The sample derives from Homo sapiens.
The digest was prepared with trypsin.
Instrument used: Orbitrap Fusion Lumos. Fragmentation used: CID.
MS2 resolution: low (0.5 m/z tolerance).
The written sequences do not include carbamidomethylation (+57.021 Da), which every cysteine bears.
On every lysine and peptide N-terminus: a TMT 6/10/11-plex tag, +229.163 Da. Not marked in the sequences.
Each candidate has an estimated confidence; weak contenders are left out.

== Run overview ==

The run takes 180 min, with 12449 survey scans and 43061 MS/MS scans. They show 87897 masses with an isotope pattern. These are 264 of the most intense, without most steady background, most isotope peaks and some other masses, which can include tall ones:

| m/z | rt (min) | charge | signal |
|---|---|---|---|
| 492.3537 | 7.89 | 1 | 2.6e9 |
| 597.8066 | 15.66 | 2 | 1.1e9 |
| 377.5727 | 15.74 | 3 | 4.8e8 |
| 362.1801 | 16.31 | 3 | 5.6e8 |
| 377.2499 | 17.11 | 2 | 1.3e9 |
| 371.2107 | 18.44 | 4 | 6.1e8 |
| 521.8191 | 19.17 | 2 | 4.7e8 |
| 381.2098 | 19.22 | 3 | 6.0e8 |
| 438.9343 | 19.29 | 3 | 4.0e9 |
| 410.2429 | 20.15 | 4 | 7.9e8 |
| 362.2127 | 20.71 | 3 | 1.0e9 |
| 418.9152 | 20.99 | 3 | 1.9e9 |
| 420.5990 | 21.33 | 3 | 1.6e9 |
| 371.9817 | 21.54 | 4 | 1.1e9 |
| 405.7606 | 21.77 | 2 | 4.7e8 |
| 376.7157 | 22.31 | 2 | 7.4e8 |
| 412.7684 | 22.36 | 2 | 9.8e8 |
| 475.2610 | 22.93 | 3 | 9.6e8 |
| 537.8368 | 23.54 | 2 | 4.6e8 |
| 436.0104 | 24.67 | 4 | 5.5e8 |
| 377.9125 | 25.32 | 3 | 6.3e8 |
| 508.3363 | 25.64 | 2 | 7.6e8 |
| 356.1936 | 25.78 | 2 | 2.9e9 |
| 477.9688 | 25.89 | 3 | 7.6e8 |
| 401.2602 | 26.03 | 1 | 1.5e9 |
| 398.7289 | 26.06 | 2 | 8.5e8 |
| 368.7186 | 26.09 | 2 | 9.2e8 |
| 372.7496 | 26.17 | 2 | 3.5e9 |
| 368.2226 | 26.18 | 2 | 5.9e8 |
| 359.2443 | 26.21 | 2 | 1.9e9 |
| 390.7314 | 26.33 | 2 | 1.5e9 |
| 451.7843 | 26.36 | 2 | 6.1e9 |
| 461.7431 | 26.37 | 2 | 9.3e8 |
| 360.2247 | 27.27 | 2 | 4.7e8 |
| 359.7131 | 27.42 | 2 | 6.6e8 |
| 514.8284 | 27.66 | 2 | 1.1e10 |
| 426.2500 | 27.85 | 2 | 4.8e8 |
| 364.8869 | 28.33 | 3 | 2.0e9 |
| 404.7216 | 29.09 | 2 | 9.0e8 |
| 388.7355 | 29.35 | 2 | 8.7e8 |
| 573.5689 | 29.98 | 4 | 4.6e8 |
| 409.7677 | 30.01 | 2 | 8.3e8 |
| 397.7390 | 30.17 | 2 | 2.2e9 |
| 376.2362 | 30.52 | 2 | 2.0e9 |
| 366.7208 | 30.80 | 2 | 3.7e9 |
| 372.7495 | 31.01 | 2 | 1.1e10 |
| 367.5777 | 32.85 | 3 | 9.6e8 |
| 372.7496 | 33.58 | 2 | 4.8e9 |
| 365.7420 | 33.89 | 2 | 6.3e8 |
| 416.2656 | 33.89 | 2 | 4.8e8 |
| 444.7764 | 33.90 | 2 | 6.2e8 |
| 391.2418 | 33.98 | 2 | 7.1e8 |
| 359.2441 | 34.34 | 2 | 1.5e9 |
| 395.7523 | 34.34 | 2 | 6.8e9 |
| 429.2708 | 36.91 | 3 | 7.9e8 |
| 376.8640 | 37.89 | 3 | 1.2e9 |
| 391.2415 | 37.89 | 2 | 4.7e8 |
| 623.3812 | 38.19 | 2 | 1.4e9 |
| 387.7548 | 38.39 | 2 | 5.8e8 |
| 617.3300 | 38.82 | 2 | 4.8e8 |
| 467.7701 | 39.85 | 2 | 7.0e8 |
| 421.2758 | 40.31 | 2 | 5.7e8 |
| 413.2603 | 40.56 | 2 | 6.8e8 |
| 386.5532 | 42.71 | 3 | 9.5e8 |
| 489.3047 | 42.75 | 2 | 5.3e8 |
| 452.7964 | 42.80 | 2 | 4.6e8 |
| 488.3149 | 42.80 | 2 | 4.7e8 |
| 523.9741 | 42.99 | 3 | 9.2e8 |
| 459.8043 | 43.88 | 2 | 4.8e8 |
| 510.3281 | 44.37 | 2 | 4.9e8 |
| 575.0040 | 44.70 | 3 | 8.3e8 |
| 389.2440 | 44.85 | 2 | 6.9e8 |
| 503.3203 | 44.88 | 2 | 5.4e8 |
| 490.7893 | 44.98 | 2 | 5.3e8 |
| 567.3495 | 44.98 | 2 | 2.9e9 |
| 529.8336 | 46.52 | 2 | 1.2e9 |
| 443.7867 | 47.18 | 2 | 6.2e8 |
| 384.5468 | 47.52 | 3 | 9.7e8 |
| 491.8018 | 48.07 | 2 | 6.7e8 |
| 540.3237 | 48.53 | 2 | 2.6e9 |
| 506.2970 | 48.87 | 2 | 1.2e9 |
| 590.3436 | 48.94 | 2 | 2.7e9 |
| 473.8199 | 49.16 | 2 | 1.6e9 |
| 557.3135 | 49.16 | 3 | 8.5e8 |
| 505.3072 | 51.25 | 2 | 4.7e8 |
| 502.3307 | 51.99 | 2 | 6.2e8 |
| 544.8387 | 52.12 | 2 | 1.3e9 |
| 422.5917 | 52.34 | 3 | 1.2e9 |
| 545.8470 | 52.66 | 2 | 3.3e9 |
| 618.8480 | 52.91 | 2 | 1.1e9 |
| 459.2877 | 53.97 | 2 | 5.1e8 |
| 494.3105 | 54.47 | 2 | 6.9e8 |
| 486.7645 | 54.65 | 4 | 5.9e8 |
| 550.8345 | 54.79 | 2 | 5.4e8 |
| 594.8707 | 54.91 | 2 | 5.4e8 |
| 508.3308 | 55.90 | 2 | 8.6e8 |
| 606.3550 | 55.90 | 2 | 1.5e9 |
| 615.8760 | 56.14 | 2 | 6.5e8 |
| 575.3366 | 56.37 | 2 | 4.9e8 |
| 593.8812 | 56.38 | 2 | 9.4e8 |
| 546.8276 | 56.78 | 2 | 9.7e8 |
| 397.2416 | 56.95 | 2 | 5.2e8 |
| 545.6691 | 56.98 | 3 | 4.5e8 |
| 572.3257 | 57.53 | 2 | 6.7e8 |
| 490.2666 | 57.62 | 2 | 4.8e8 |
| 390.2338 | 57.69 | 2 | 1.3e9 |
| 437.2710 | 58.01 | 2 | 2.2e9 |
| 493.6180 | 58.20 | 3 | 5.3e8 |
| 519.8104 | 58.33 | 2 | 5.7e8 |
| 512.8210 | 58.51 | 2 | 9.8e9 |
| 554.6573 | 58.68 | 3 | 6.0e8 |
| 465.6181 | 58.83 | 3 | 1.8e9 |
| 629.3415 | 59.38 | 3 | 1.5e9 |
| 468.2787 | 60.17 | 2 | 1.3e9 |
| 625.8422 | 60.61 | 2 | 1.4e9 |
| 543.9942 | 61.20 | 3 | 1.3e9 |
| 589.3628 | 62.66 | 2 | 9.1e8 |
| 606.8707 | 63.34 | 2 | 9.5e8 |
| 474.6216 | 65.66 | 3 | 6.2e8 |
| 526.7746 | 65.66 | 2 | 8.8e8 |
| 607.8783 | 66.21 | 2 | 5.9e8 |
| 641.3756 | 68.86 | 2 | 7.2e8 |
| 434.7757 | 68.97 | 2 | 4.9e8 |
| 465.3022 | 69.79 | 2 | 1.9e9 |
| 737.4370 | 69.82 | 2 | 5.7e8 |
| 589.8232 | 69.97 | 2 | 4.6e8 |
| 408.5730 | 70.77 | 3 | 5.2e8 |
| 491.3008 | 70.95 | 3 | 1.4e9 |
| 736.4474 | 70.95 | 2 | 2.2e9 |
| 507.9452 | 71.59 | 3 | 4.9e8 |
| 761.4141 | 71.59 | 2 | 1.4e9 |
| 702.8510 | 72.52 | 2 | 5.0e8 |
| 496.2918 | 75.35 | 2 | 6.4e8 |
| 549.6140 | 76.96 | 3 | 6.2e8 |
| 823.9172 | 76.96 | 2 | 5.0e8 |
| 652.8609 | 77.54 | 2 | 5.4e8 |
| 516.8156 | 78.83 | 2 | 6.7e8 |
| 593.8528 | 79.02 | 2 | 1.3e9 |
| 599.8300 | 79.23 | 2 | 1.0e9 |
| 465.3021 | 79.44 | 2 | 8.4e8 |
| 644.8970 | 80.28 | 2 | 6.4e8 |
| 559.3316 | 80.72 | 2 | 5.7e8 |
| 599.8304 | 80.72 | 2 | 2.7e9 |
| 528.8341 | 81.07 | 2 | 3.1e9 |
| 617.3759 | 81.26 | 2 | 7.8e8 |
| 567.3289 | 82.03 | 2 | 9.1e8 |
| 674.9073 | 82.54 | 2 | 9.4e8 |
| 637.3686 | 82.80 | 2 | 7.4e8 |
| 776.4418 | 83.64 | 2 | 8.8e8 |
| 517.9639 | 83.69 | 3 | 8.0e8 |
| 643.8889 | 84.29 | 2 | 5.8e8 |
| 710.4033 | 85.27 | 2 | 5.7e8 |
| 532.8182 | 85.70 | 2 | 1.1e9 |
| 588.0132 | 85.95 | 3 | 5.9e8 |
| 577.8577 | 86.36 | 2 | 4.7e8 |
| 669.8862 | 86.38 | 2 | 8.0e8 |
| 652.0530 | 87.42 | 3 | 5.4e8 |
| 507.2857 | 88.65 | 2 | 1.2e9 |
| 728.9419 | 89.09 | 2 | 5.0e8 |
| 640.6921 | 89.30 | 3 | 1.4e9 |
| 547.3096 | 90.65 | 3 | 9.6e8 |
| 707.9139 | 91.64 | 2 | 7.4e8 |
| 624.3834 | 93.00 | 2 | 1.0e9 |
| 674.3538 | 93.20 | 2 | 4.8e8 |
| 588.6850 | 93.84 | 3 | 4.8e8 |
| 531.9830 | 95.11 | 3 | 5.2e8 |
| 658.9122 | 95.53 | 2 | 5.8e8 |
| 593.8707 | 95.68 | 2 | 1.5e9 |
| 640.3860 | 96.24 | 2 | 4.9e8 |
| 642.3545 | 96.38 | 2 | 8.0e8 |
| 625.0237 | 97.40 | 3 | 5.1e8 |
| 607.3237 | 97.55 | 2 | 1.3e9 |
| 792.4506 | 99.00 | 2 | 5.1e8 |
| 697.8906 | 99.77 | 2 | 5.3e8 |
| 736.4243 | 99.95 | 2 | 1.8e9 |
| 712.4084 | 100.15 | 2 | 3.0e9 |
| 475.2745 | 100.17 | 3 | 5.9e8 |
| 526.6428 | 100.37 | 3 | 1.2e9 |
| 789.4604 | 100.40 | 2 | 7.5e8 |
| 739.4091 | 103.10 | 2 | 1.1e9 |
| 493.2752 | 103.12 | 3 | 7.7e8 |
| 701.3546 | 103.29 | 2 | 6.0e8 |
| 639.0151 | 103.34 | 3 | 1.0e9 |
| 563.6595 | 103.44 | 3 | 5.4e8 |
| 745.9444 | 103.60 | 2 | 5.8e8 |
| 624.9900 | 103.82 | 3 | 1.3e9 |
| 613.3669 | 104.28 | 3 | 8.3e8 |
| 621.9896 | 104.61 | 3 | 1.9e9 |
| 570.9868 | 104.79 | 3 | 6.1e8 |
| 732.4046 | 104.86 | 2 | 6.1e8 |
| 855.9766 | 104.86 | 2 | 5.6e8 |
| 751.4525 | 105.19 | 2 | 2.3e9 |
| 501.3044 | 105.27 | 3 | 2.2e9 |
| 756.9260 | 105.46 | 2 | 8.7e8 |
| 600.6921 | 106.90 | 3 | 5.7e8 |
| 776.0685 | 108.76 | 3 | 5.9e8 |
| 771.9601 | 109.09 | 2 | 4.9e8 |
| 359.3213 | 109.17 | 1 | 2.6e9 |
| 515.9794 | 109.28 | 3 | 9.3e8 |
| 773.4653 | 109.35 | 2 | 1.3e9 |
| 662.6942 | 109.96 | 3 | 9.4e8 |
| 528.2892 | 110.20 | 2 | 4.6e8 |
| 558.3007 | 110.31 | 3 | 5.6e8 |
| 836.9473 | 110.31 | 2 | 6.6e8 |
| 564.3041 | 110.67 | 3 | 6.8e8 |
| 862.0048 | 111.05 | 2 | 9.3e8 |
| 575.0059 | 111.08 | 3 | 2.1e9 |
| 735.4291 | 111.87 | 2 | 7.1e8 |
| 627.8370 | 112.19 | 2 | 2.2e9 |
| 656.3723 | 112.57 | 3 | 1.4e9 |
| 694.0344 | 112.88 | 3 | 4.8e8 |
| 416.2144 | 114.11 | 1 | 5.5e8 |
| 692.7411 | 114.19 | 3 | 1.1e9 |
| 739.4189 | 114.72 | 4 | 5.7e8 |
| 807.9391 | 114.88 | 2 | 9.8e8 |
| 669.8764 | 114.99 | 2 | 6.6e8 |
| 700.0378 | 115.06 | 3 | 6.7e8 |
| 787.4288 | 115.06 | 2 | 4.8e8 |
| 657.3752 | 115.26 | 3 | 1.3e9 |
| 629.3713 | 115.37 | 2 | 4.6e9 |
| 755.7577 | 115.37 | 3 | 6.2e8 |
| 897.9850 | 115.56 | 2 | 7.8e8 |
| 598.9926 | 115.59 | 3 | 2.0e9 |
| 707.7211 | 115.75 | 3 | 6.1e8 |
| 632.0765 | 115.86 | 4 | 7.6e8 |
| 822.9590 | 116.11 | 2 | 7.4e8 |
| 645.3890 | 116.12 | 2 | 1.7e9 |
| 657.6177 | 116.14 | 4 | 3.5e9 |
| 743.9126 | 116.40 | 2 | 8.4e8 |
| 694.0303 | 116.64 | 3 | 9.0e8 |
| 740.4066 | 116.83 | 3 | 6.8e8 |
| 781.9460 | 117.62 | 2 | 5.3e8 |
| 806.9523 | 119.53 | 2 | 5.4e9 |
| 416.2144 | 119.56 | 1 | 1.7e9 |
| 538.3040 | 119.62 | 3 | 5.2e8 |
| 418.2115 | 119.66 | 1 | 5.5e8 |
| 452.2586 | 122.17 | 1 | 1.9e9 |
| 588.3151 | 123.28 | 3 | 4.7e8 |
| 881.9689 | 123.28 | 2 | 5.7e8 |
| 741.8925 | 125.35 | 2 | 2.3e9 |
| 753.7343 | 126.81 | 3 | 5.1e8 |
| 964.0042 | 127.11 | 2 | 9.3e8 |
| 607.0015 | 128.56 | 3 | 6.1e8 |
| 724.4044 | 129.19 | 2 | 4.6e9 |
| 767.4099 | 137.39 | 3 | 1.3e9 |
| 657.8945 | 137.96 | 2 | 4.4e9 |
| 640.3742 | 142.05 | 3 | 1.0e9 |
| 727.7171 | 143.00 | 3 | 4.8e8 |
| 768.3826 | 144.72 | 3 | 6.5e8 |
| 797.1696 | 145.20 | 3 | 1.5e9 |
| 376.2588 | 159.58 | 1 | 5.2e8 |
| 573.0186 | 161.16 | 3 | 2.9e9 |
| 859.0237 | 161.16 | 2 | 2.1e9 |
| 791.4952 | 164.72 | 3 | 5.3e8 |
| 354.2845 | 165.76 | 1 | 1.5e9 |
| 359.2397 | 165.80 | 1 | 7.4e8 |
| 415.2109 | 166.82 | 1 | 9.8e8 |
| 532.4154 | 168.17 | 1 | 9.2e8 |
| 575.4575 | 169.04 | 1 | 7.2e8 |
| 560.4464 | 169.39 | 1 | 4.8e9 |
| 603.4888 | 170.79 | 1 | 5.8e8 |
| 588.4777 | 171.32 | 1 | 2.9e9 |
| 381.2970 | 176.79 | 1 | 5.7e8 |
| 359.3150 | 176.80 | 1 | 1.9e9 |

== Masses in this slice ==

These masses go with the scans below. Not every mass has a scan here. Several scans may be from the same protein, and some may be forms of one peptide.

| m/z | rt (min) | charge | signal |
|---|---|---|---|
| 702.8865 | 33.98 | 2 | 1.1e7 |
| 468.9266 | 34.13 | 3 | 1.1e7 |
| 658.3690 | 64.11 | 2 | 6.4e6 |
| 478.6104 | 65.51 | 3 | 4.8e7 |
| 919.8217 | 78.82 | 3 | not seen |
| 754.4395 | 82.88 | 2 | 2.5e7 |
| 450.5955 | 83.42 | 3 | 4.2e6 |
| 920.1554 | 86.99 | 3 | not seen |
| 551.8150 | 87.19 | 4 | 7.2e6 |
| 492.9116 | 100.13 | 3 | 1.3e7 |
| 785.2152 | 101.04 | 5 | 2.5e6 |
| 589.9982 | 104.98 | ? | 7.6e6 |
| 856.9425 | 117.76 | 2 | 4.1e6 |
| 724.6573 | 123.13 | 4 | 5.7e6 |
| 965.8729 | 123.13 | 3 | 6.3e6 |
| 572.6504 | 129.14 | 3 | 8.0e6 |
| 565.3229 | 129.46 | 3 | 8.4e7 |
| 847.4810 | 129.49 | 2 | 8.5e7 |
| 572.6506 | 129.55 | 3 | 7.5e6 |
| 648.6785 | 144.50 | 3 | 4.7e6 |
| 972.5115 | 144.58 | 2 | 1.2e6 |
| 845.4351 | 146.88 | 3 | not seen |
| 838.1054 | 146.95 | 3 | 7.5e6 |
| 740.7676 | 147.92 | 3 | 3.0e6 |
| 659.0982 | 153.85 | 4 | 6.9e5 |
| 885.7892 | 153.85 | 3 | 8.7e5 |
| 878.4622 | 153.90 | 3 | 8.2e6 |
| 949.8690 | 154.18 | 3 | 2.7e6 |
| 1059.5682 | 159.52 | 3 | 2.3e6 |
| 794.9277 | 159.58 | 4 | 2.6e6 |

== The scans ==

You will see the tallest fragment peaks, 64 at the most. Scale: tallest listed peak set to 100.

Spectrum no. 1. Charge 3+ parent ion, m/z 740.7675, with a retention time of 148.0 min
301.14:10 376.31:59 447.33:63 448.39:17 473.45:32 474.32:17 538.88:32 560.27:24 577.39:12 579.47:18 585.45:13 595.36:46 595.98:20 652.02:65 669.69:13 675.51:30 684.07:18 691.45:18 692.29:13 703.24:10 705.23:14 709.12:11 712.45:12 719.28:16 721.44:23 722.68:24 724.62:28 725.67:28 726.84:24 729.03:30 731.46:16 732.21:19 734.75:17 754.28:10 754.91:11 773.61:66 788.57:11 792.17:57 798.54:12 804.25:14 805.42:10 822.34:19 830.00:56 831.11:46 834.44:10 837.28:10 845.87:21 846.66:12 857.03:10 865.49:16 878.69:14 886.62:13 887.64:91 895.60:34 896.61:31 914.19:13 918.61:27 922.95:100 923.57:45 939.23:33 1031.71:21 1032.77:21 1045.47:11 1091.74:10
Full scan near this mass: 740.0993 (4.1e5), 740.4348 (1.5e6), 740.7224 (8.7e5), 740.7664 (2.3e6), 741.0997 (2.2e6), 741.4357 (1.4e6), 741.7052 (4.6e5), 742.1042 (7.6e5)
Marked peaks: y1+ = 376.31; y2+ = 447.33; y4+ = 675.51; y6+ = 918.61; y7+ = 1031.71; b1+ = 301.14; b5+ = 721.44; b6+ = 834.44; b8++ = 538.88; b9++ = 595.36; b10++ = 652.02; b11++ = 709.12; b12++ = 773.61; b14++ = 887.64; b15++ = 922.95; b14-H2O++ = 878.69; b15-H2O++ = 914.19; y2+ 13C = 448.39
Suggested sequence: APPPELLEIINEDIAK
Match probability: 90%
Also possible: nothing close

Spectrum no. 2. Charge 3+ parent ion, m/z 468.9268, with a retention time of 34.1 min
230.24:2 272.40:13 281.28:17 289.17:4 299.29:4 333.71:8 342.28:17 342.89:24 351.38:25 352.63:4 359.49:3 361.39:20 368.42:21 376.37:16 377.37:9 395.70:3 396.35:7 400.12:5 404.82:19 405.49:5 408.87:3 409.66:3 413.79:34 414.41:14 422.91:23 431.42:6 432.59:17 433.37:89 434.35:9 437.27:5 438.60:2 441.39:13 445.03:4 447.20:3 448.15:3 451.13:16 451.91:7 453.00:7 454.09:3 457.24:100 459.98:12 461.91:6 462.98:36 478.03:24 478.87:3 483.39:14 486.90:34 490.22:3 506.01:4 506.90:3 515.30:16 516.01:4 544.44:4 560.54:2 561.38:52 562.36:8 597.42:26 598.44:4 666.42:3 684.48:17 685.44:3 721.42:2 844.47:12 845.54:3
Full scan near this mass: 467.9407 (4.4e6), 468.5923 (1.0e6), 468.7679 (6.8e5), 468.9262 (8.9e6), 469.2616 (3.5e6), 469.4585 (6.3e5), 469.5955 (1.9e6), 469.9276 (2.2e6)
Marked peaks: y1+ = 376.37; y2+ = 433.37; y3+ = 561.38; y3++ = 281.28; y4+ = 721.42; y4++ = 361.39; y5++ = 404.82; y6++ = 461.91; b3+ = 483.39; b4+ = 597.42; b4++ = 299.29; b5+ = 684.48; b5++ = 342.89; b6+ = 844.47; b6++ = 422.91; b7++ = 486.90; b8++ = 515.30; b5-H2O+ = 666.42; b5-H2O++ = 333.71; b6-H2O++ = 413.79; b7-H2O++ = 478.03; prec-H2O+++ = 462.98; y2+ 13C = 434.35; y3+ 13C = 562.36; b4+ 13C = 598.44; b5+ 13C = 685.44; b6+ 13C = 845.54
Suggested sequence: GPVNSCQGK
Match probability: 99%
Also possible: nothing close

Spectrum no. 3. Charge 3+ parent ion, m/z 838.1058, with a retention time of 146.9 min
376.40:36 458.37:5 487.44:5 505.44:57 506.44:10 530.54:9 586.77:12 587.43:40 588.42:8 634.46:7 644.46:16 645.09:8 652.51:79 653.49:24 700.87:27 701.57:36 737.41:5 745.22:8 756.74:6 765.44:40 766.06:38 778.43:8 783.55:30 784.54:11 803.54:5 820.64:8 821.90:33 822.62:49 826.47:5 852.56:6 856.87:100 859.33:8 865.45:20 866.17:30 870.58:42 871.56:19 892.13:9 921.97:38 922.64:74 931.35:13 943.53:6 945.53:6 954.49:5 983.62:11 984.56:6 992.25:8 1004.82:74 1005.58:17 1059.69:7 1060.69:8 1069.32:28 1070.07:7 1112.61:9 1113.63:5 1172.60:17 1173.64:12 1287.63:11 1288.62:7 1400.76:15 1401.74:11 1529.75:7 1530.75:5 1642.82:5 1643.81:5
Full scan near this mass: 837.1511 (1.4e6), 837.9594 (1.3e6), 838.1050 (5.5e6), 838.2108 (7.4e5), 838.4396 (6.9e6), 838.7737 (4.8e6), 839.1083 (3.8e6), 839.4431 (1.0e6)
Marked peaks: y1+ = 376.40; y2+ = 505.44; y3+ = 652.51; y4+ = 783.55; y5+ = 870.58; y6+ = 983.62; y7+ = 1112.61; b2+ = 458.37; b3+ = 587.43; b6+ = 945.53; b7+ = 1059.69; b7++ = 530.54; b8+ = 1172.60; b8++ = 586.77; b9+ = 1287.63; b9++ = 644.46; b10+ = 1400.76; b10++ = 700.87; b11+ = 1529.75; b11++ = 765.44; b12+ = 1642.82; b12++ = 821.90; b13++ = 865.45; b14++ = 931.35; b15++ = 1004.82; b16++ = 1069.32; y2-H2O+ = 487.44; y3-H2O+ = 634.46; y5-H2O+ = 852.56; b13-H2O++ = 856.87; b14-H2O++ = 921.97; a5+ = 803.54; y2+ 13C = 506.44; b3+ 13C = 588.42; y3+ 13C = 653.49; y5+ 13C = 871.56; y6+ 13C = 984.56; y7+ 13C = 1113.63; b8+ 13C = 1173.64; b9+ 13C = 1288.62; b10+ 13C = 1401.74; b11+ 13C = 1530.75; b12+ 13C = 1643.81
Suggested sequence: EVEPFNNIDIEISMFEK
Match probability: 99%
Also possible: nothing close

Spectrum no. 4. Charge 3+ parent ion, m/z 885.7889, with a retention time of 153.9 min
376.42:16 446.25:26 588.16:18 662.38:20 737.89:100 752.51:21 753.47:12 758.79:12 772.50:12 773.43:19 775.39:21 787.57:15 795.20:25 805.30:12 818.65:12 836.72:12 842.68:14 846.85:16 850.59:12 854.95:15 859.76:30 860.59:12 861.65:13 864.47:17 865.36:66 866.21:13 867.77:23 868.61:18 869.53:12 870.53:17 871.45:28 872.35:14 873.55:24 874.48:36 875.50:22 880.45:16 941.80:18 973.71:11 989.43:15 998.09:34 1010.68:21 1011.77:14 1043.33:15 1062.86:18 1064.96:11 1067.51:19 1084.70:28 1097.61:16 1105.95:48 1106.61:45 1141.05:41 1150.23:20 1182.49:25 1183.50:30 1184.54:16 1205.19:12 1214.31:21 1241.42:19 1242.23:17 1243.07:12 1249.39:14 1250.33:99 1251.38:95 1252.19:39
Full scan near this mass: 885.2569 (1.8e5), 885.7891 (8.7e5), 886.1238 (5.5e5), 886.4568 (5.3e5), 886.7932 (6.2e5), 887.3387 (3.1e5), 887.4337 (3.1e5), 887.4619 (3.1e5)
Marked peaks: no ion series assigned
Suggested sequence: none found

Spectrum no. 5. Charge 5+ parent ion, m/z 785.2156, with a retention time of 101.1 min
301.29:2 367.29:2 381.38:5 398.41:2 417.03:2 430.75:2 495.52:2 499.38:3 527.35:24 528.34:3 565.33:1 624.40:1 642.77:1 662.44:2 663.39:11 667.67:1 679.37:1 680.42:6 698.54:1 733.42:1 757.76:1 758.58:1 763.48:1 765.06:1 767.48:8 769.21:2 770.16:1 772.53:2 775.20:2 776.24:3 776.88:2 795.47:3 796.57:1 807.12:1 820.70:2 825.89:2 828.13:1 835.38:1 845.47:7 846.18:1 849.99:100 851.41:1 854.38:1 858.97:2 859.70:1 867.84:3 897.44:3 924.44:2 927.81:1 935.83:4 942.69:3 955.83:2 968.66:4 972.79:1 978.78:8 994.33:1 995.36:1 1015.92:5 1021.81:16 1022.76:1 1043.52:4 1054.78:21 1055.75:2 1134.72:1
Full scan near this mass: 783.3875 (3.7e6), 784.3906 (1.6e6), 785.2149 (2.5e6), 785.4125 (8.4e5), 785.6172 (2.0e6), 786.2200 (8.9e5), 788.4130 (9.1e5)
Marked peaks: y5+ = 795.47; y15+++ = 820.70; y17+++ = 897.44; y18+++ = 935.83; y19+++ = 978.78; y20+++ = 1021.81; y21+++ = 1054.78; b3+ = 527.35; b15++ = 968.66; y4-H2O+ = 680.42; b13-H2O++ = 845.47; a3+ = 499.38; b3+ 13C = 528.34; y5+ 13C = 796.57
Suggested sequence: APEPHVEEDDDDELDSKLNYKPPPQK
Match probability: 99%
Also possible: nothing close

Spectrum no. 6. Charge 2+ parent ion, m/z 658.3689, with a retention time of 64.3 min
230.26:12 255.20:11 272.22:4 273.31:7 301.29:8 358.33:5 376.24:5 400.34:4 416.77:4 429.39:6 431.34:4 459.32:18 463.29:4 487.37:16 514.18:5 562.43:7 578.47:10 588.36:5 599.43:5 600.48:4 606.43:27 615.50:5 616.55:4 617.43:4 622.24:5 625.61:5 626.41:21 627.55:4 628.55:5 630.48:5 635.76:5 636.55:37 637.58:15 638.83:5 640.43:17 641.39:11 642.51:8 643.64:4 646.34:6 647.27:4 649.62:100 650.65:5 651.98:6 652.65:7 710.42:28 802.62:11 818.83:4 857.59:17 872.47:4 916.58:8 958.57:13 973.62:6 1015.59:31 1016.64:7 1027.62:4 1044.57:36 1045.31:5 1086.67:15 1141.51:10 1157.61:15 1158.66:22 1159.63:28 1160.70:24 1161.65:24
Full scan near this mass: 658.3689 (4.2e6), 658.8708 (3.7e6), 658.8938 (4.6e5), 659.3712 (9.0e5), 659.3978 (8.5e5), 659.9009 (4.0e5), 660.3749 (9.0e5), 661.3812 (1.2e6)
Marked peaks: y2+ = 272.22; y4+ = 400.34; y7+ = 710.42; y8+ = 857.59; y8++ = 429.39; y9+ = 958.57; y10+ = 1015.59; b1+ = 301.29; b2+ = 358.33; b3+ = 459.32; b4+ = 606.43; b6+ = 802.62; b7+ = 916.58; b8+ = 973.62; b9+ = 1044.57; y2-NH3+ = 255.20; b4-H2O+ = 588.36; b9-NH3+ = 1027.62; a1+ = 273.31; a3+ = 431.34; a4+ = 578.47; prec-H2O++ = 649.62
Suggested sequence: AGTFPVNGAPR
Match probability: 99%
Also possible: nothing close

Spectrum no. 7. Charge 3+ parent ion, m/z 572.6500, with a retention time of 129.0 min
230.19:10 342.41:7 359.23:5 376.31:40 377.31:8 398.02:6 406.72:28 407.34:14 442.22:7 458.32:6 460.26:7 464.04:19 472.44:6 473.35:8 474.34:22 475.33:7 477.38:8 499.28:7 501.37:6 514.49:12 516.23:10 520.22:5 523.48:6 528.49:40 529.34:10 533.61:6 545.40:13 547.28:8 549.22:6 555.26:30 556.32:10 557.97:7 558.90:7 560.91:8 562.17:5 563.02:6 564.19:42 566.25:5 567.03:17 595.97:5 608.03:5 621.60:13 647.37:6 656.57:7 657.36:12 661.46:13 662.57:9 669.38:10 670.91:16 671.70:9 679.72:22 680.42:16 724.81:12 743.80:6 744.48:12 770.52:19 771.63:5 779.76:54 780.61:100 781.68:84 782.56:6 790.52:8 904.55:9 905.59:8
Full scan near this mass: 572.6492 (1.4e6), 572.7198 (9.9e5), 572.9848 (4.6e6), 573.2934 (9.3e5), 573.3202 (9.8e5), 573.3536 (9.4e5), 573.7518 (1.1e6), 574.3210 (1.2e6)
Marked peaks: y1+ = 376.31; y3+ = 661.46; y4++ = 406.72; y9++ = 679.72; b6+ = 904.55; b7++ = 528.49; b8++ = 621.60; y2-NH3+ = 458.32; prec-H2O+++ = 567.03; y1+ 13C = 377.31
Suggested sequence: EAFVVEEWVK, carrying a sodium ion in place of a proton (+21.982 Da) at an undetermined site
Match probability: 90%
Also possible: nothing close

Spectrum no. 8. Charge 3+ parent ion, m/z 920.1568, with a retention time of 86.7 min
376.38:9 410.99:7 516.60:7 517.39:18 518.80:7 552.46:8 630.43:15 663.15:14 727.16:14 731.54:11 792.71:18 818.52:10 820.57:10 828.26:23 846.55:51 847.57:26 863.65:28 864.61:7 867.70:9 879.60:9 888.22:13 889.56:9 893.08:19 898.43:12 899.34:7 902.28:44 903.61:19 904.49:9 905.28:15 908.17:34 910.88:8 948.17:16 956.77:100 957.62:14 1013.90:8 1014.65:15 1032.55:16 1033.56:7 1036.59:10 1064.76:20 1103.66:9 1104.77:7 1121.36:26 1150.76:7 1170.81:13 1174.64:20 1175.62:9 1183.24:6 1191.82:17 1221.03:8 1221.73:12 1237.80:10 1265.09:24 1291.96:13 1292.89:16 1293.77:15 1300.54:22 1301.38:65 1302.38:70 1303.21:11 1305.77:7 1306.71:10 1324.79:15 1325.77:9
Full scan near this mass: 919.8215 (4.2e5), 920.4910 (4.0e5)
Marked peaks: y1+ = 376.38; y3+ = 820.57; y3++ = 410.99; y5+ = 1036.59; y5++ = 518.80; y6+ = 1150.76; y7+ = 1237.80; y8+ = 1324.79; y8++ = 663.15; y9++ = 727.16; y10++ = 792.71; y11++ = 828.26; y12++ = 863.65; y14++ = 956.77; y16++ = 1064.76; y17++ = 1121.36; y18++ = 1170.81; y19++ = 1221.03; b3+ = 517.39; b4+ = 630.43; b5+ = 731.54; b6+ = 846.55; b7+ = 903.61; b8+ = 1032.55; b9+ = 1103.66; b10+ = 1174.64; b11+ = 1305.77; b16++ = 905.28; b19++ = 1191.82; a6+ = 818.52; y11+++ or b9++ = 552.46; b6+ 13C = 847.57; b7+ 13C = 904.49; b8+ 13C = 1033.56; b9+ 13C = 1104.77; b10+ 13C = 1175.62; y8+ 13C = 1325.77
Suggested sequence: STVLTN(deam)GEAAMQSSNSESKK with an M+1 precursor
Match probability: 90%
Also possible: nothing close

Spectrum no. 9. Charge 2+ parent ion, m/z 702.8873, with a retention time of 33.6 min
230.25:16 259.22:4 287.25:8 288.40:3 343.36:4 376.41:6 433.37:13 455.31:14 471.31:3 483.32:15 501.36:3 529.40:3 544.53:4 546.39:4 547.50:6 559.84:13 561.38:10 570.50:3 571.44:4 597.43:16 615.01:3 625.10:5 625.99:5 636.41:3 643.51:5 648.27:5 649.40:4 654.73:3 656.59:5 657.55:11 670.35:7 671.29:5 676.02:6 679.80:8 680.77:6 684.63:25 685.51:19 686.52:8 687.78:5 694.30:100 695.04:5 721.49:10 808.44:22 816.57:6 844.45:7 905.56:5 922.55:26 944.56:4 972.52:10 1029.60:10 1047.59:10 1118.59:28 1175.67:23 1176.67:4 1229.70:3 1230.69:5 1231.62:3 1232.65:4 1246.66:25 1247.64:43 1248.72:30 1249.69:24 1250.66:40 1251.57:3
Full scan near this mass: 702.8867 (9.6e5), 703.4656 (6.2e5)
Same neutral mass as scan 2, at another charge. The peaks in common include scan 2's b3+, b4+, b6+, y1+, y2+, y3+ and y4+.
Marked peaks: y1+ = 376.41; y2+ = 433.37; y3+ = 561.38; y4+ = 721.49; y5+ = 808.44; y6+ = 922.55; y8+ = 1118.59; y8++ = 559.84; b1+ = 287.25; b3+ = 483.32; b4+ = 597.43; b6+ = 844.45; b7+ = 972.52; b8+ = 1029.60; y6-NH3+ = 905.56; a1+ = 259.22; a3+ = 455.31; a6+ = 816.57; a7+ = 944.56; prec-H2O++ = 694.30
Suggested sequence: GPVNSCQGK
Match probability: 99%
Also possible: nothing close

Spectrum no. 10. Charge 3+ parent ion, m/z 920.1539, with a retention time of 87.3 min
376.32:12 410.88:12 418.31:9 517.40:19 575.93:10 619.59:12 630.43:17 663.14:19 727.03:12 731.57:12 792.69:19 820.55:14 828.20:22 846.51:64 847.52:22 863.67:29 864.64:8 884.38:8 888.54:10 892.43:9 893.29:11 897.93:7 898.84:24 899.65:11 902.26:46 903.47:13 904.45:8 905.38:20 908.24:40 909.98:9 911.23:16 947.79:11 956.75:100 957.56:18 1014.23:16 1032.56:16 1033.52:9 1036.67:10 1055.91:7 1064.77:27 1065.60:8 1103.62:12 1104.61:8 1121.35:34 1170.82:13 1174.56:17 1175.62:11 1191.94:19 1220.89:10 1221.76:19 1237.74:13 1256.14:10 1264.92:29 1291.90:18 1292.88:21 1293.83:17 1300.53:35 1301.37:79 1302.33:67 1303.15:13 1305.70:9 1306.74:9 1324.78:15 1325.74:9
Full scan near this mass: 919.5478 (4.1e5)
Marked peaks: y1+ = 376.32; y3+ = 820.55; y3++ = 410.88; y5+ = 1036.67; y7+ = 1237.74; y8+ = 1324.78; y8++ = 663.14; y9++ = 727.03; y10++ = 792.69; y11++ = 828.20; y12++ = 863.67; y14++ = 956.75; y15++ = 1014.23; y16++ = 1064.77; y17++ = 1121.35; y18++ = 1170.82; b2+ = 418.31; b3+ = 517.40; b4+ = 630.43; b5+ = 731.57; b6+ = 846.51; b8+ = 1032.56; b9+ = 1103.62; b10+ = 1174.56; b11+ = 1305.70; b19++ = 1191.94; b6+ 13C = 847.52; b8+ 13C = 1033.52; b9+ 13C = 1104.61; b10+ 13C = 1175.62; b11+ 13C = 1306.74; y8+ 13C = 1325.74
Suggested sequence: STVLTN(deam)GEAAMQSSNSESKK with an M+1 precursor
Match probability: 90%
Also possible: nothing close

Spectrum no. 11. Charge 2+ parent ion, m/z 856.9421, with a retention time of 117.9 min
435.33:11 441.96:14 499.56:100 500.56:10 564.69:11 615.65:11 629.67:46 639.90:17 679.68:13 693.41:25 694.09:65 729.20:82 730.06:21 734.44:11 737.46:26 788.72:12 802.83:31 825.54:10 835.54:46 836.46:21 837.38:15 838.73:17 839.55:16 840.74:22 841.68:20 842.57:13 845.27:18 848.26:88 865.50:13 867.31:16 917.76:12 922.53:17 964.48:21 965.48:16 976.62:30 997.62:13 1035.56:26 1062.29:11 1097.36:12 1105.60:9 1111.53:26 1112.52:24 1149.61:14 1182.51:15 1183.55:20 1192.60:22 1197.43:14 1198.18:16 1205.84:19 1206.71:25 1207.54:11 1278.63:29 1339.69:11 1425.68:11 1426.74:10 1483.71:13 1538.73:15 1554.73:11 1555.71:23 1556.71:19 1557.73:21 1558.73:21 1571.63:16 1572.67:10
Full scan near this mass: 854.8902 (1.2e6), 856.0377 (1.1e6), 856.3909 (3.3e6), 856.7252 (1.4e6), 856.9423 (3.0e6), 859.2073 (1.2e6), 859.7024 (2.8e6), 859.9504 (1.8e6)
Marked peaks: y3+ = 435.33; y8+ = 976.62; y9+ = 1105.60; y10+ = 1192.60; y11+ = 1339.69; y12+ = 1426.74; b5+ = 737.46; b6+ = 865.50; b7+ = 922.53; b8+ = 1035.56; b9+ = 1149.61; b10+ = 1278.63; b11+ = 1425.68; b12+ = 1538.73; prec-H2O++ = 848.26
Suggested sequence: GSFSEQGINEFLR
Match probability: 99%
Also possible: nothing close

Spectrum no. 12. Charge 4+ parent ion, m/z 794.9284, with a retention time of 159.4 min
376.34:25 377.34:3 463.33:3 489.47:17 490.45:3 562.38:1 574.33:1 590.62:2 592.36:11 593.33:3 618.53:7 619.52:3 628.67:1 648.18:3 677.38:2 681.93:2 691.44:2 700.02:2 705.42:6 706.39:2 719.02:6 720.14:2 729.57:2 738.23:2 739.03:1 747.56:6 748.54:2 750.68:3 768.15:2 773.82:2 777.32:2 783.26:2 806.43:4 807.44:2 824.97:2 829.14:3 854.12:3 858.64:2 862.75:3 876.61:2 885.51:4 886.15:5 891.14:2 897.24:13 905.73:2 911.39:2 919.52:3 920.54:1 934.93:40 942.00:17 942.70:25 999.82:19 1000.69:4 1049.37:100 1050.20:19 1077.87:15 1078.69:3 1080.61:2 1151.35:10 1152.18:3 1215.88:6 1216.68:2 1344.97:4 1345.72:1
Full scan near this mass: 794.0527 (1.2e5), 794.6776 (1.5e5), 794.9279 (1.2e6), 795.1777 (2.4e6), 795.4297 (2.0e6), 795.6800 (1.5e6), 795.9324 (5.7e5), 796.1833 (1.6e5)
Marked peaks: y1+ = 376.34; y2+ = 489.47; y3+ = 618.53; y4+ = 747.56; y5+ = 876.61; y8++ = 590.62; y9++ = 648.18; b12++ = 829.14; b13++ = 885.51; b14++ = 942.00; b15++ = 999.82; b16++ = 1049.37; b17++ = 1077.87; b19++ = 1215.88; b21++ = 1344.97; y4-H2O+ = 729.57; y13-H2O+++ = 592.36; b18++ or y18-H2O++ = 1151.35; y1+ 13C = 377.34; y2+ 13C = 490.45; y3+ 13C = 619.52; y4+ 13C = 748.54
Suggested sequence: NLQCLVIDEADRILDVGFEEELK
Match probability: 99%
Also possible: nothing close

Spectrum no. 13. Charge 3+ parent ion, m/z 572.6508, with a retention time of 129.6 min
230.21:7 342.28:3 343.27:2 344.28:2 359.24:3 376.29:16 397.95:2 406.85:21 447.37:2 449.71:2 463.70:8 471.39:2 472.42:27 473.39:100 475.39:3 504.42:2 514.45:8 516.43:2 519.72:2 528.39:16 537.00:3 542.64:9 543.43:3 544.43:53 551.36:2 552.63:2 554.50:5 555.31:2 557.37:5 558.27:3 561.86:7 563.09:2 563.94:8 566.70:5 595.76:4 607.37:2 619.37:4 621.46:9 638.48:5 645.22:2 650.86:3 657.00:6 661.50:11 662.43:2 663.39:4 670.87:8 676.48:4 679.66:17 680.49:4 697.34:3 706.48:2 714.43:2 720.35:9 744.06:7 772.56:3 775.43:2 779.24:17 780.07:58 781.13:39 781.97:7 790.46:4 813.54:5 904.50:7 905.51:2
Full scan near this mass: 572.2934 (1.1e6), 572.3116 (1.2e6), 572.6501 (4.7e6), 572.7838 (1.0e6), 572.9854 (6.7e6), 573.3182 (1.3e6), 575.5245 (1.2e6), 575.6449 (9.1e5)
Marked peaks: y1+ = 376.29; y2+ = 475.39; y3+ = 661.50; y4++ = 406.85; y5++ = 471.39; y9++ = 679.66; b4+ = 676.48; b5+ = 775.43; b6+ = 904.50; b7++ = 528.39; b8++ = 621.46; y3+ 13C = 662.43; b6+ 13C = 905.51
Suggested sequence: EAFVVEEWVK and a sodium ion in place of a proton (+21.982 Da), position not fixed by the fragments
Match probability: 40%
Also possible: nothing close

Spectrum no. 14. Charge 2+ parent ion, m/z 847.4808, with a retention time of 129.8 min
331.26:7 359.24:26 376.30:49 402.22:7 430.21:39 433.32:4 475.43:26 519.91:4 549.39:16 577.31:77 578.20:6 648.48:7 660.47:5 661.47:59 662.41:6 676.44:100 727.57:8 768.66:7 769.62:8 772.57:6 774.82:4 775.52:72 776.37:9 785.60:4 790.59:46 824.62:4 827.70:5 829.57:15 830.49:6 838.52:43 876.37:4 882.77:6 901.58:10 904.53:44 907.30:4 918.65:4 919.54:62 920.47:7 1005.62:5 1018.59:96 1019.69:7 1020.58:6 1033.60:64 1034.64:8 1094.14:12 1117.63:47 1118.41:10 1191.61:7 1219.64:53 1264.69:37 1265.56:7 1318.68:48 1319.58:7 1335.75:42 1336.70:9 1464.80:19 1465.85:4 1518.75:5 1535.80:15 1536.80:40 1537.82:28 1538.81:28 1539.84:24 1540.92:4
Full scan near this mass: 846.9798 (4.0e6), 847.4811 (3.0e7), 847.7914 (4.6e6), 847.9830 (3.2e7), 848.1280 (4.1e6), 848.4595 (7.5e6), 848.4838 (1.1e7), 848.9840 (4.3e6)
Compared with scan 7, this peptide measures about 21.98 Da lighter. The peaks in common include scan 7's b6+, y1+ and y3+.
Marked peaks: y1+ = 376.30; y2+ = 475.43; y3+ = 661.47; y4+ = 790.59; y5+ = 919.54; y6+ = 1018.59; y7+ = 1117.63; y8+ = 1264.69; y9+ = 1335.75; b1+ = 359.24; b2+ = 430.21; b3+ = 577.31; b4+ = 676.44; b5+ = 775.52; b6+ = 904.53; b7+ = 1033.60; b8+ = 1219.64; b9+ = 1318.68; y4-H2O+ = 772.57; y5-H2O+ = 901.58; a1+ = 331.26; a2+ = 402.22; a3+ = 549.39; a4+ = 648.48; a7+ = 1005.62; a8+ = 1191.61; prec-H2O++ = 838.52; b3+ 13C = 578.20; y3+ 13C = 662.41; b5+ 13C = 776.37; y5+ 13C = 920.47; y6+ 13C = 1019.69; b7+ 13C = 1034.64; y8+ 13C = 1265.56; b9+ 13C = 1319.58; y9+ 13C = 1336.70
Suggested sequence: EAFVVEEWVK
Match probability: 99%
Also possible: nothing close

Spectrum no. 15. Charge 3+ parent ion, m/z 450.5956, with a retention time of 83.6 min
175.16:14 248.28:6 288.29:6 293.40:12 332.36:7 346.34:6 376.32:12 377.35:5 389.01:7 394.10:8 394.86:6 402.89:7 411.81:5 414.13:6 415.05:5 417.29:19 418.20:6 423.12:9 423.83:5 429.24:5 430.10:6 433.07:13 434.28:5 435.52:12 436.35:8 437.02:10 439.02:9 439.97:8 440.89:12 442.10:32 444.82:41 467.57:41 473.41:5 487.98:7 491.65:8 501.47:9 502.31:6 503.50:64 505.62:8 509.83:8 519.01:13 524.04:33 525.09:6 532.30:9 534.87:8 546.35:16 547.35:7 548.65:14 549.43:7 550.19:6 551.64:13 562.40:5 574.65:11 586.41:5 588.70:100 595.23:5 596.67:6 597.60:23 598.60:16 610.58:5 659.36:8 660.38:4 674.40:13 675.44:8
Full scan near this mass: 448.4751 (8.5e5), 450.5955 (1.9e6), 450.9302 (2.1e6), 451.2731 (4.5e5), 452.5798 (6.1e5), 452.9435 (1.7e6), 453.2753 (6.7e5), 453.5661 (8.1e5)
Marked peaks: y1+ = 175.16; y3+ = 417.29; y4+ = 546.35; y5+ = 659.36; b6++ = 467.57; b7++ = 524.04; b8++ = 588.70; prec-H2O+++ = 444.82; y3+ 13C = 418.20; y4+ 13C = 547.35; y5+ 13C = 660.38
Suggested sequence: RFSALELER
Match probability: 95%
Also possible: nothing close

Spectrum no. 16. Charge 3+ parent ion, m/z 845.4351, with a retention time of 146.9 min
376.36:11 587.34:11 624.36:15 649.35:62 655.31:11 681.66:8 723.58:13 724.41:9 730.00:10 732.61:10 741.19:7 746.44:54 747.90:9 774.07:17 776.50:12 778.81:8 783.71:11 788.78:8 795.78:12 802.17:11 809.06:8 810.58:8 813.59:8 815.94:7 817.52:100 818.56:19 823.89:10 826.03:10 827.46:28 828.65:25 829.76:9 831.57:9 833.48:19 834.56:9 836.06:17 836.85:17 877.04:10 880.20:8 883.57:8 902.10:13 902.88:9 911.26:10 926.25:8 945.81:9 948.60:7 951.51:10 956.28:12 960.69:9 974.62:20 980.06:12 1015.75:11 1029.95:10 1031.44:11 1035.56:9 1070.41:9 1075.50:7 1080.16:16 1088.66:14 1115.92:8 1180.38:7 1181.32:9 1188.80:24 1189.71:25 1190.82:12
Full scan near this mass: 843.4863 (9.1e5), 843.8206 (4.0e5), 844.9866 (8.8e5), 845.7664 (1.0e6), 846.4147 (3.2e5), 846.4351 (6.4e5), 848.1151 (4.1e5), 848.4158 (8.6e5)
Marked peaks: y1+ = 376.36; y9++ = 681.66; y11++ = 795.78; y13++ = 926.25; y14++ = 974.62; y16++ = 1088.66; b3+ = 587.34; b5+ = 831.57; b9++ = 655.31; b11++ = 776.50; b15++ = 1015.75
Suggested sequence: EVEPFNNIDIEISMFEK + a sodium ion in place of a proton (+21.982 Da) (site open)
Match probability: 30%
Also possible: nothing close

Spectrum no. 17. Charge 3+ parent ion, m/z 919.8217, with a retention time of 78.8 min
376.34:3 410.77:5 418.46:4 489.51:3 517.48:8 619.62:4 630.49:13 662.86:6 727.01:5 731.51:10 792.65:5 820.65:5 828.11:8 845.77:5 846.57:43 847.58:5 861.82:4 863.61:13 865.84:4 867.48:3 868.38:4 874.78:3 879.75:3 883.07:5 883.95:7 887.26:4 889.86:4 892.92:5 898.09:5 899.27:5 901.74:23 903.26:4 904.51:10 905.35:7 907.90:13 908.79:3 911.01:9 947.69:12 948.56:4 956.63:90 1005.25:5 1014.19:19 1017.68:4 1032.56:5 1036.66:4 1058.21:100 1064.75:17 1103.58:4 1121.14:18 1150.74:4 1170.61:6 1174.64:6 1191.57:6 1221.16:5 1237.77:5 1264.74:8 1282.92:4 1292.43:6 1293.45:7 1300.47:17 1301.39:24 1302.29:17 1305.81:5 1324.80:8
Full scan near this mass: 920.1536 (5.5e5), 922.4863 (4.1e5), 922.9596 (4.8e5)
Marked peaks: y1+ = 376.34; y3+ = 820.65; y5+ = 1036.66; y6+ = 1150.74; y7+ = 1237.77; y8+ = 1324.80; y9++ = 727.01; y10++ = 792.65; y11++ = 828.11; y12++ = 863.61; y14++ = 956.63; y15++ = 1014.19; y16++ = 1064.75; y17++ = 1121.14; y18++ = 1170.61; y19++ = 1221.16; b2+ = 418.46; b3+ = 517.48; b4+ = 630.49; b5+ = 731.51; b6+ = 846.57; b8+ = 1032.56; b9+ = 1103.58; b10+ = 1174.64; b11+ = 1305.81; y14-H2O++ = 947.69; b6+ 13C = 847.58
Suggested sequence: STVLTN(deam)GEAAMQSSNSESKK
Match probability: 98%
Also possible: nothing close

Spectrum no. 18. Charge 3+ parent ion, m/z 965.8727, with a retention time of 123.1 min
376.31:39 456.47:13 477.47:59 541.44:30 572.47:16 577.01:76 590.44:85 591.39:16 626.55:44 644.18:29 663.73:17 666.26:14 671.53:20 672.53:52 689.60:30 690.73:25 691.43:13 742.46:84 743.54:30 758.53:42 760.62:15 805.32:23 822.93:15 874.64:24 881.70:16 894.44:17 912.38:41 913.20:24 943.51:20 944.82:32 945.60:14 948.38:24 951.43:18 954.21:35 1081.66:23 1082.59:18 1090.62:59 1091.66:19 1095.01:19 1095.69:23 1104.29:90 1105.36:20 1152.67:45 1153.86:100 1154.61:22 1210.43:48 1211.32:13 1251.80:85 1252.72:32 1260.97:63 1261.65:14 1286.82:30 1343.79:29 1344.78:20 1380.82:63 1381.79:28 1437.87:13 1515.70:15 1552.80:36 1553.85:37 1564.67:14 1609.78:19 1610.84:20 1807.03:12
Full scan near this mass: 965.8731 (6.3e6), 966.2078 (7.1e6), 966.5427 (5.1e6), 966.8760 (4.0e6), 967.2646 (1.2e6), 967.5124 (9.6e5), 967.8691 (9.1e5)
Marked peaks: y1+ = 376.31; y2+ = 477.47; y3+ = 590.44; y4+ = 689.60; y5+ = 760.62; y6+ = 874.64; y8+ = 1090.62; y10+ = 1286.82; y10++ = 644.18; y11+ = 1343.79; y13++ = 758.53; y14++ = 822.93; b2+ = 456.47; b6+ = 742.46; b9+ = 1081.66; b9++ = 541.44; b10+ = 1152.67; b10++ = 577.01; b11+ = 1251.80; b11++ = 626.55; b12+ = 1380.82; b13+ = 1437.87; b14+ = 1552.80; b15+ = 1609.78; b15++ = 805.32; b21++ = 1104.29; b22++ = 1153.86; b23++ = 1210.43; b24++ = 1260.97; y3-H2O+ = 572.47; b17-H2O++ = 894.44; b21-H2O++ = 1095.01; b5+ or y4-H2O+ = 671.53; y3+ 13C = 591.39; b9+ 13C = 1082.59; y8+ 13C = 1091.66; b11+ 13C = 1252.72; y11+ 13C = 1344.78; b12+ 13C = 1381.79; b14+ 13C = 1553.85; b15+ 13C = 1610.84
Suggested sequence: IITGGAPELAVEGN(deam)GPVESNAVLTK
Match probability: 95%
Also possible: nothing close

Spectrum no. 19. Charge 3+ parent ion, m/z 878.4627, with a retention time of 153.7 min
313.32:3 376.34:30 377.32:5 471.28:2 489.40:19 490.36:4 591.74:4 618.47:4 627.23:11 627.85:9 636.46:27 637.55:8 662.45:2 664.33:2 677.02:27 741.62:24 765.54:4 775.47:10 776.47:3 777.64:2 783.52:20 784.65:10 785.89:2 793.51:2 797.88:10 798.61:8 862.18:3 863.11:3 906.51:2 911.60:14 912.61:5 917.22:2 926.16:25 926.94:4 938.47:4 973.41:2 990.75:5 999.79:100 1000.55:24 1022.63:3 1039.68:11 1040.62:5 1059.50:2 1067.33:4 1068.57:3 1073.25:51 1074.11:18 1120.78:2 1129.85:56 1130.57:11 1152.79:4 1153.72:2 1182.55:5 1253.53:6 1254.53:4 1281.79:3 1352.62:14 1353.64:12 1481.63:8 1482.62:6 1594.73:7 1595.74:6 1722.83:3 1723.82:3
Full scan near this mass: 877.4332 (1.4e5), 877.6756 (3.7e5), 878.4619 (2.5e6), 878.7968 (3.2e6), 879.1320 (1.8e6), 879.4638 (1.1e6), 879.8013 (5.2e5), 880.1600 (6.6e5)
Marked peaks: y1+ = 376.34; y2+ = 489.40; y3+ = 636.46; y4+ = 783.52; y5+ = 911.60; y6+ = 1039.68; y7+ = 1152.79; y8+ = 1281.79; b4+ = 662.45; b5+ = 775.47; b6+ = 938.47; b8+ = 1182.55; b9+ = 1253.53; b9++ = 627.23; b10+ = 1352.62; b10++ = 677.02; b11+ = 1481.63; b11++ = 741.62; b12+ = 1594.73; b12++ = 797.88; b13+ = 1722.83; b13++ = 862.18; b14++ = 926.16; b15++ = 999.79; b16++ = 1073.25; b17++ = 1129.85; y4-H2O+ = 765.54; y6-NH3+ = 1022.63; b17-H2O++ = 1120.78; y1+ 13C = 377.32; y2+ 13C = 490.36; y3+ 13C = 637.55; b5+ 13C = 776.47; y4+ 13C = 784.65; y5+ 13C = 912.61; y6+ 13C = 1040.62; y7+ 13C = 1153.72; b9+ 13C = 1254.53; b10+ 13C = 1353.64; b11+ 13C = 1482.62; b12+ 13C = 1595.74; b13+ 13C = 1723.82
Suggested sequence: TDSEIYEDAVELQQFFIK
Match probability: 99%
Also possible: nothing close

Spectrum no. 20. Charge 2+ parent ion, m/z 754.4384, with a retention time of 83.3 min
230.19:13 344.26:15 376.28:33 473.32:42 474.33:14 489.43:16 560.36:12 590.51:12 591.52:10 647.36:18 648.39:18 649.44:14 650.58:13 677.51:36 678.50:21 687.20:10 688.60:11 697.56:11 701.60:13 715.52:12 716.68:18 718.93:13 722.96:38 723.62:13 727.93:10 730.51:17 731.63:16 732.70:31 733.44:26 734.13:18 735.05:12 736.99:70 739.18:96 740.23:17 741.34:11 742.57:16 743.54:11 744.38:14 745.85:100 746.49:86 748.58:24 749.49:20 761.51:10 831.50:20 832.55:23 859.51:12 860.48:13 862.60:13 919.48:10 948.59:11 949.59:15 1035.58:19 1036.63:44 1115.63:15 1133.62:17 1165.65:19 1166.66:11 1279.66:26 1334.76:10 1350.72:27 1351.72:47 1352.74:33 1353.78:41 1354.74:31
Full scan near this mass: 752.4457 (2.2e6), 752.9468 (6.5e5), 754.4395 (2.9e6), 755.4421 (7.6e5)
Marked peaks: y1+ = 376.28; y2+ = 489.43; y3+ = 590.51; y4+ = 677.51; y5+ = 748.58; y7+ = 948.59; y8+ = 1035.58; b1+ = 344.26; b2+ = 473.32; b3+ = 560.36; b4+ = 647.36; b6+ = 831.50; y5-H2O+ = 730.51; b9-NH3+ = 1115.63; prec-H2O++ = 745.85; b2+ 13C = 474.33; y4+ 13C = 678.50
Suggested sequence: NESSLASTLK
Match probability: 99%
Also possible: nothing close

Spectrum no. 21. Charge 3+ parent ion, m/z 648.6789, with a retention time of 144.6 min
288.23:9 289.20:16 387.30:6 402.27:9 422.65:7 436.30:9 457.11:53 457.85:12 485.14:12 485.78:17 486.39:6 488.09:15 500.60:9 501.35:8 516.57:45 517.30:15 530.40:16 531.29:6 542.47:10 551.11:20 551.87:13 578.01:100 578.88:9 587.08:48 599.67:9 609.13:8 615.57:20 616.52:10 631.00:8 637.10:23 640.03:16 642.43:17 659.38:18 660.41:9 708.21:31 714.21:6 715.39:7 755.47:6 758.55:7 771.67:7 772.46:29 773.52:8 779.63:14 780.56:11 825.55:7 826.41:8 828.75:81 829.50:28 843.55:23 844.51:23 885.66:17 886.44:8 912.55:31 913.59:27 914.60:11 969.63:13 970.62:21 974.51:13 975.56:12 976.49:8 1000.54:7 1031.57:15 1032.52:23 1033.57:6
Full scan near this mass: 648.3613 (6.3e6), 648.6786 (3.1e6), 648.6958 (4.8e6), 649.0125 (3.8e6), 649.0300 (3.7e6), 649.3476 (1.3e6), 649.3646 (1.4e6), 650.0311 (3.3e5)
Marked peaks: y2+ = 289.20; y3+ = 402.27; y4+ = 530.40; y5+ = 659.38; y6+ = 772.46; y7+ = 843.55; y13++ = 715.39; b6+ = 758.55; b8+ = 1000.54; b10++ = 587.08; b12++ = 708.21; b14++ = 828.75; b15++ = 885.66; y6-NH3+ = 755.47; y7-H2O+ = 825.55; y7-NH3+ = 826.41; b9-H2O++ = 542.47; b10-H2O++ = 578.01; y4+ 13C = 531.29; y5+ 13C = 660.41; y6+ 13C = 773.52
Suggested sequence: ADVGDALETALEQLNR
Match probability: 90%
Also possible: nothing close

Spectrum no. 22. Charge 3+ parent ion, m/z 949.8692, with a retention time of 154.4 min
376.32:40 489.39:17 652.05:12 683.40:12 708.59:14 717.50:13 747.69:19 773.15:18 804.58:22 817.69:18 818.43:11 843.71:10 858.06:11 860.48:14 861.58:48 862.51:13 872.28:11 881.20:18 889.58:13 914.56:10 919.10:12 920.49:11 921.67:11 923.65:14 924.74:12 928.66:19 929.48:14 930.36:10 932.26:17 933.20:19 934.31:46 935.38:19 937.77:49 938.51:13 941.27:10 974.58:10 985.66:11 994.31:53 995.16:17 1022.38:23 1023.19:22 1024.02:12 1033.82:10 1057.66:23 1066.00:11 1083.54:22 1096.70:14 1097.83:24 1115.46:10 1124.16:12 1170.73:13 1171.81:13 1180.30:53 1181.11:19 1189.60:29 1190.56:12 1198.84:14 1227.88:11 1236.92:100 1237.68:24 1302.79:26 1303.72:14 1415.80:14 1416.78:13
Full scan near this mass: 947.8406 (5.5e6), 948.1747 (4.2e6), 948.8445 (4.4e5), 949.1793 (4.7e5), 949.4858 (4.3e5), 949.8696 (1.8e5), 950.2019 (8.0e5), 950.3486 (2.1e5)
Marked peaks: y1+ = 376.32; y2+ = 489.39; y4+ = 717.50; y5+ = 804.58; y6+ = 861.58; y7+ = 974.58; b6+ = 889.58; b9+ = 1189.60; b10+ = 1302.79; b11+ = 1415.80; b12++ = 773.15; b14++ = 881.20; b15++ = 937.77; b16++ = 994.31; b20++ = 1180.30; b21++ = 1236.92; b15-H2O++ = 928.66; b21-H2O++ = 1227.88; y6+ 13C = 862.51; b9+ 13C = 1190.56; b11+ 13C = 1416.78
Suggested sequence: TETTNINSVIIETDIIGSDLLK
Match probability: 99%
Also possible: nothing close

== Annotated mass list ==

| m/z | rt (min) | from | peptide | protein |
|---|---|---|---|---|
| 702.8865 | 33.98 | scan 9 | GPVNSCQGK | SMCHD1 |
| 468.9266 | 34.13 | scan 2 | GPVNSCQGK | SMCHD1 |
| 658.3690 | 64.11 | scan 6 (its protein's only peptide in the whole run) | AGTFPVNGAPR | FLVCR1 (rests on one peptide) |
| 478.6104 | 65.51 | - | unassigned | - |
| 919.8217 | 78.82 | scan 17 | STVLTN(deam)GEAAMQSSNSESKK | DDX18 |
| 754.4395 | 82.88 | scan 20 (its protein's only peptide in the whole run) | NESSLASTLK | VMA21 (rests on one peptide) |
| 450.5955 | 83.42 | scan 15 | RFSALELER | CHPF2 |
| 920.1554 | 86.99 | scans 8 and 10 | STVLTN(deam)GEAAMQSSNSESKK with an M+1 precursor | DDX18 |
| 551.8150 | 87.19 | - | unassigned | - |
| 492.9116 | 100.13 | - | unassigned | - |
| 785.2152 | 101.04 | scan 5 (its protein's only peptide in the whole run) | APEPHVEEDDDDELDSKLNYKPPPQK | ARHGDIB (rests on one peptide) |
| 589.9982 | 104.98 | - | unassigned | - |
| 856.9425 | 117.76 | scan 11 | GSFSEQGINEFLR | PDIA6 |
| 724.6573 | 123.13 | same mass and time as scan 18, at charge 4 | IITGGAPELAVEGN(deam)GPVESNAVLTK | CSTF3 |
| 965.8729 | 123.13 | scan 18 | IITGGAPELAVEGN(deam)GPVESNAVLTK | CSTF3 |
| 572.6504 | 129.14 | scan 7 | EAFVVEEWVK plus a sodium ion in place of a proton (+21.982 Da), site not determined | COPB2 |
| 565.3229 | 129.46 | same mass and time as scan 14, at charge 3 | EAFVVEEWVK | COPB2 |
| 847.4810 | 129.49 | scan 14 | EAFVVEEWVK | COPB2 |
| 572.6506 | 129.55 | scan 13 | EAFVVEEWVK with a sodium ion in place of a proton (+21.982 Da) (unlocalised) (only a guess) | COPB2, if the peptide is right |
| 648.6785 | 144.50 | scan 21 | ADVGDALETALEQLNR | CHPF2 |
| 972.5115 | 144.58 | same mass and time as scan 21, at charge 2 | ADVGDALETALEQLNR | CHPF2 |
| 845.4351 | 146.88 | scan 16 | EVEPFNNIDIEISMFEK and a sodium ion in place of a proton (+21.982 Da), position not fixed by the fragments (only a guess) | SMCHD1, if the peptide is right |
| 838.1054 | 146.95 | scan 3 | EVEPFNNIDIEISMFEK | SMCHD1 |
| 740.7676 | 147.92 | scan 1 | APPPELLEIINEDIAK | PDIA6 |
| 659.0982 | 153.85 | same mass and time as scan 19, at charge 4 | TDSEIYEDAVELQQFFIK | PBRM1 |
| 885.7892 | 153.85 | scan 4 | unassigned | - |
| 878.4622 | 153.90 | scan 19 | TDSEIYEDAVELQQFFIK | PBRM1 |
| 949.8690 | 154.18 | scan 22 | TETTNINSVIIETDIIGSDLLK | ZMYM2 |
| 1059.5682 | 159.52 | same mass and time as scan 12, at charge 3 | NLQCLVIDEADRILDVGFEEELK | DDX18 |
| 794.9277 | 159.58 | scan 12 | NLQCLVIDEADRILDVGFEEELK | DDX18 |

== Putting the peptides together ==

- Scans 1 and 11: 2 peptides of Protein disulfide-isomerase A6 (PDIA6, Q15084). These scans cover residues 273-288 and 374-386 of its 440 residues.
- Scans 2, 3 and 9: 2 peptides of Structural maintenance of chromosomes flexible hinge domain-containing protein 1 (SMCHD1, A6NHR9). These scans cover residues 367-383 and 892-900 of its 2005 residues. Scan 16 may belong here too.
- Scans 8, 10, 12 and 17: 2 peptides of ATP-dependent RNA helicase DDX18 (DDX18, Q9NVP1). These scans cover residues 90-109 and 326-348 of its 670 residues.
- Scans 15 and 21: 2 peptides of Chondroitin sulfate glucuronyltransferase (CHPF2, Q9P2E5). These scans cover residues 320-328 and 401-416 of its 772 residues.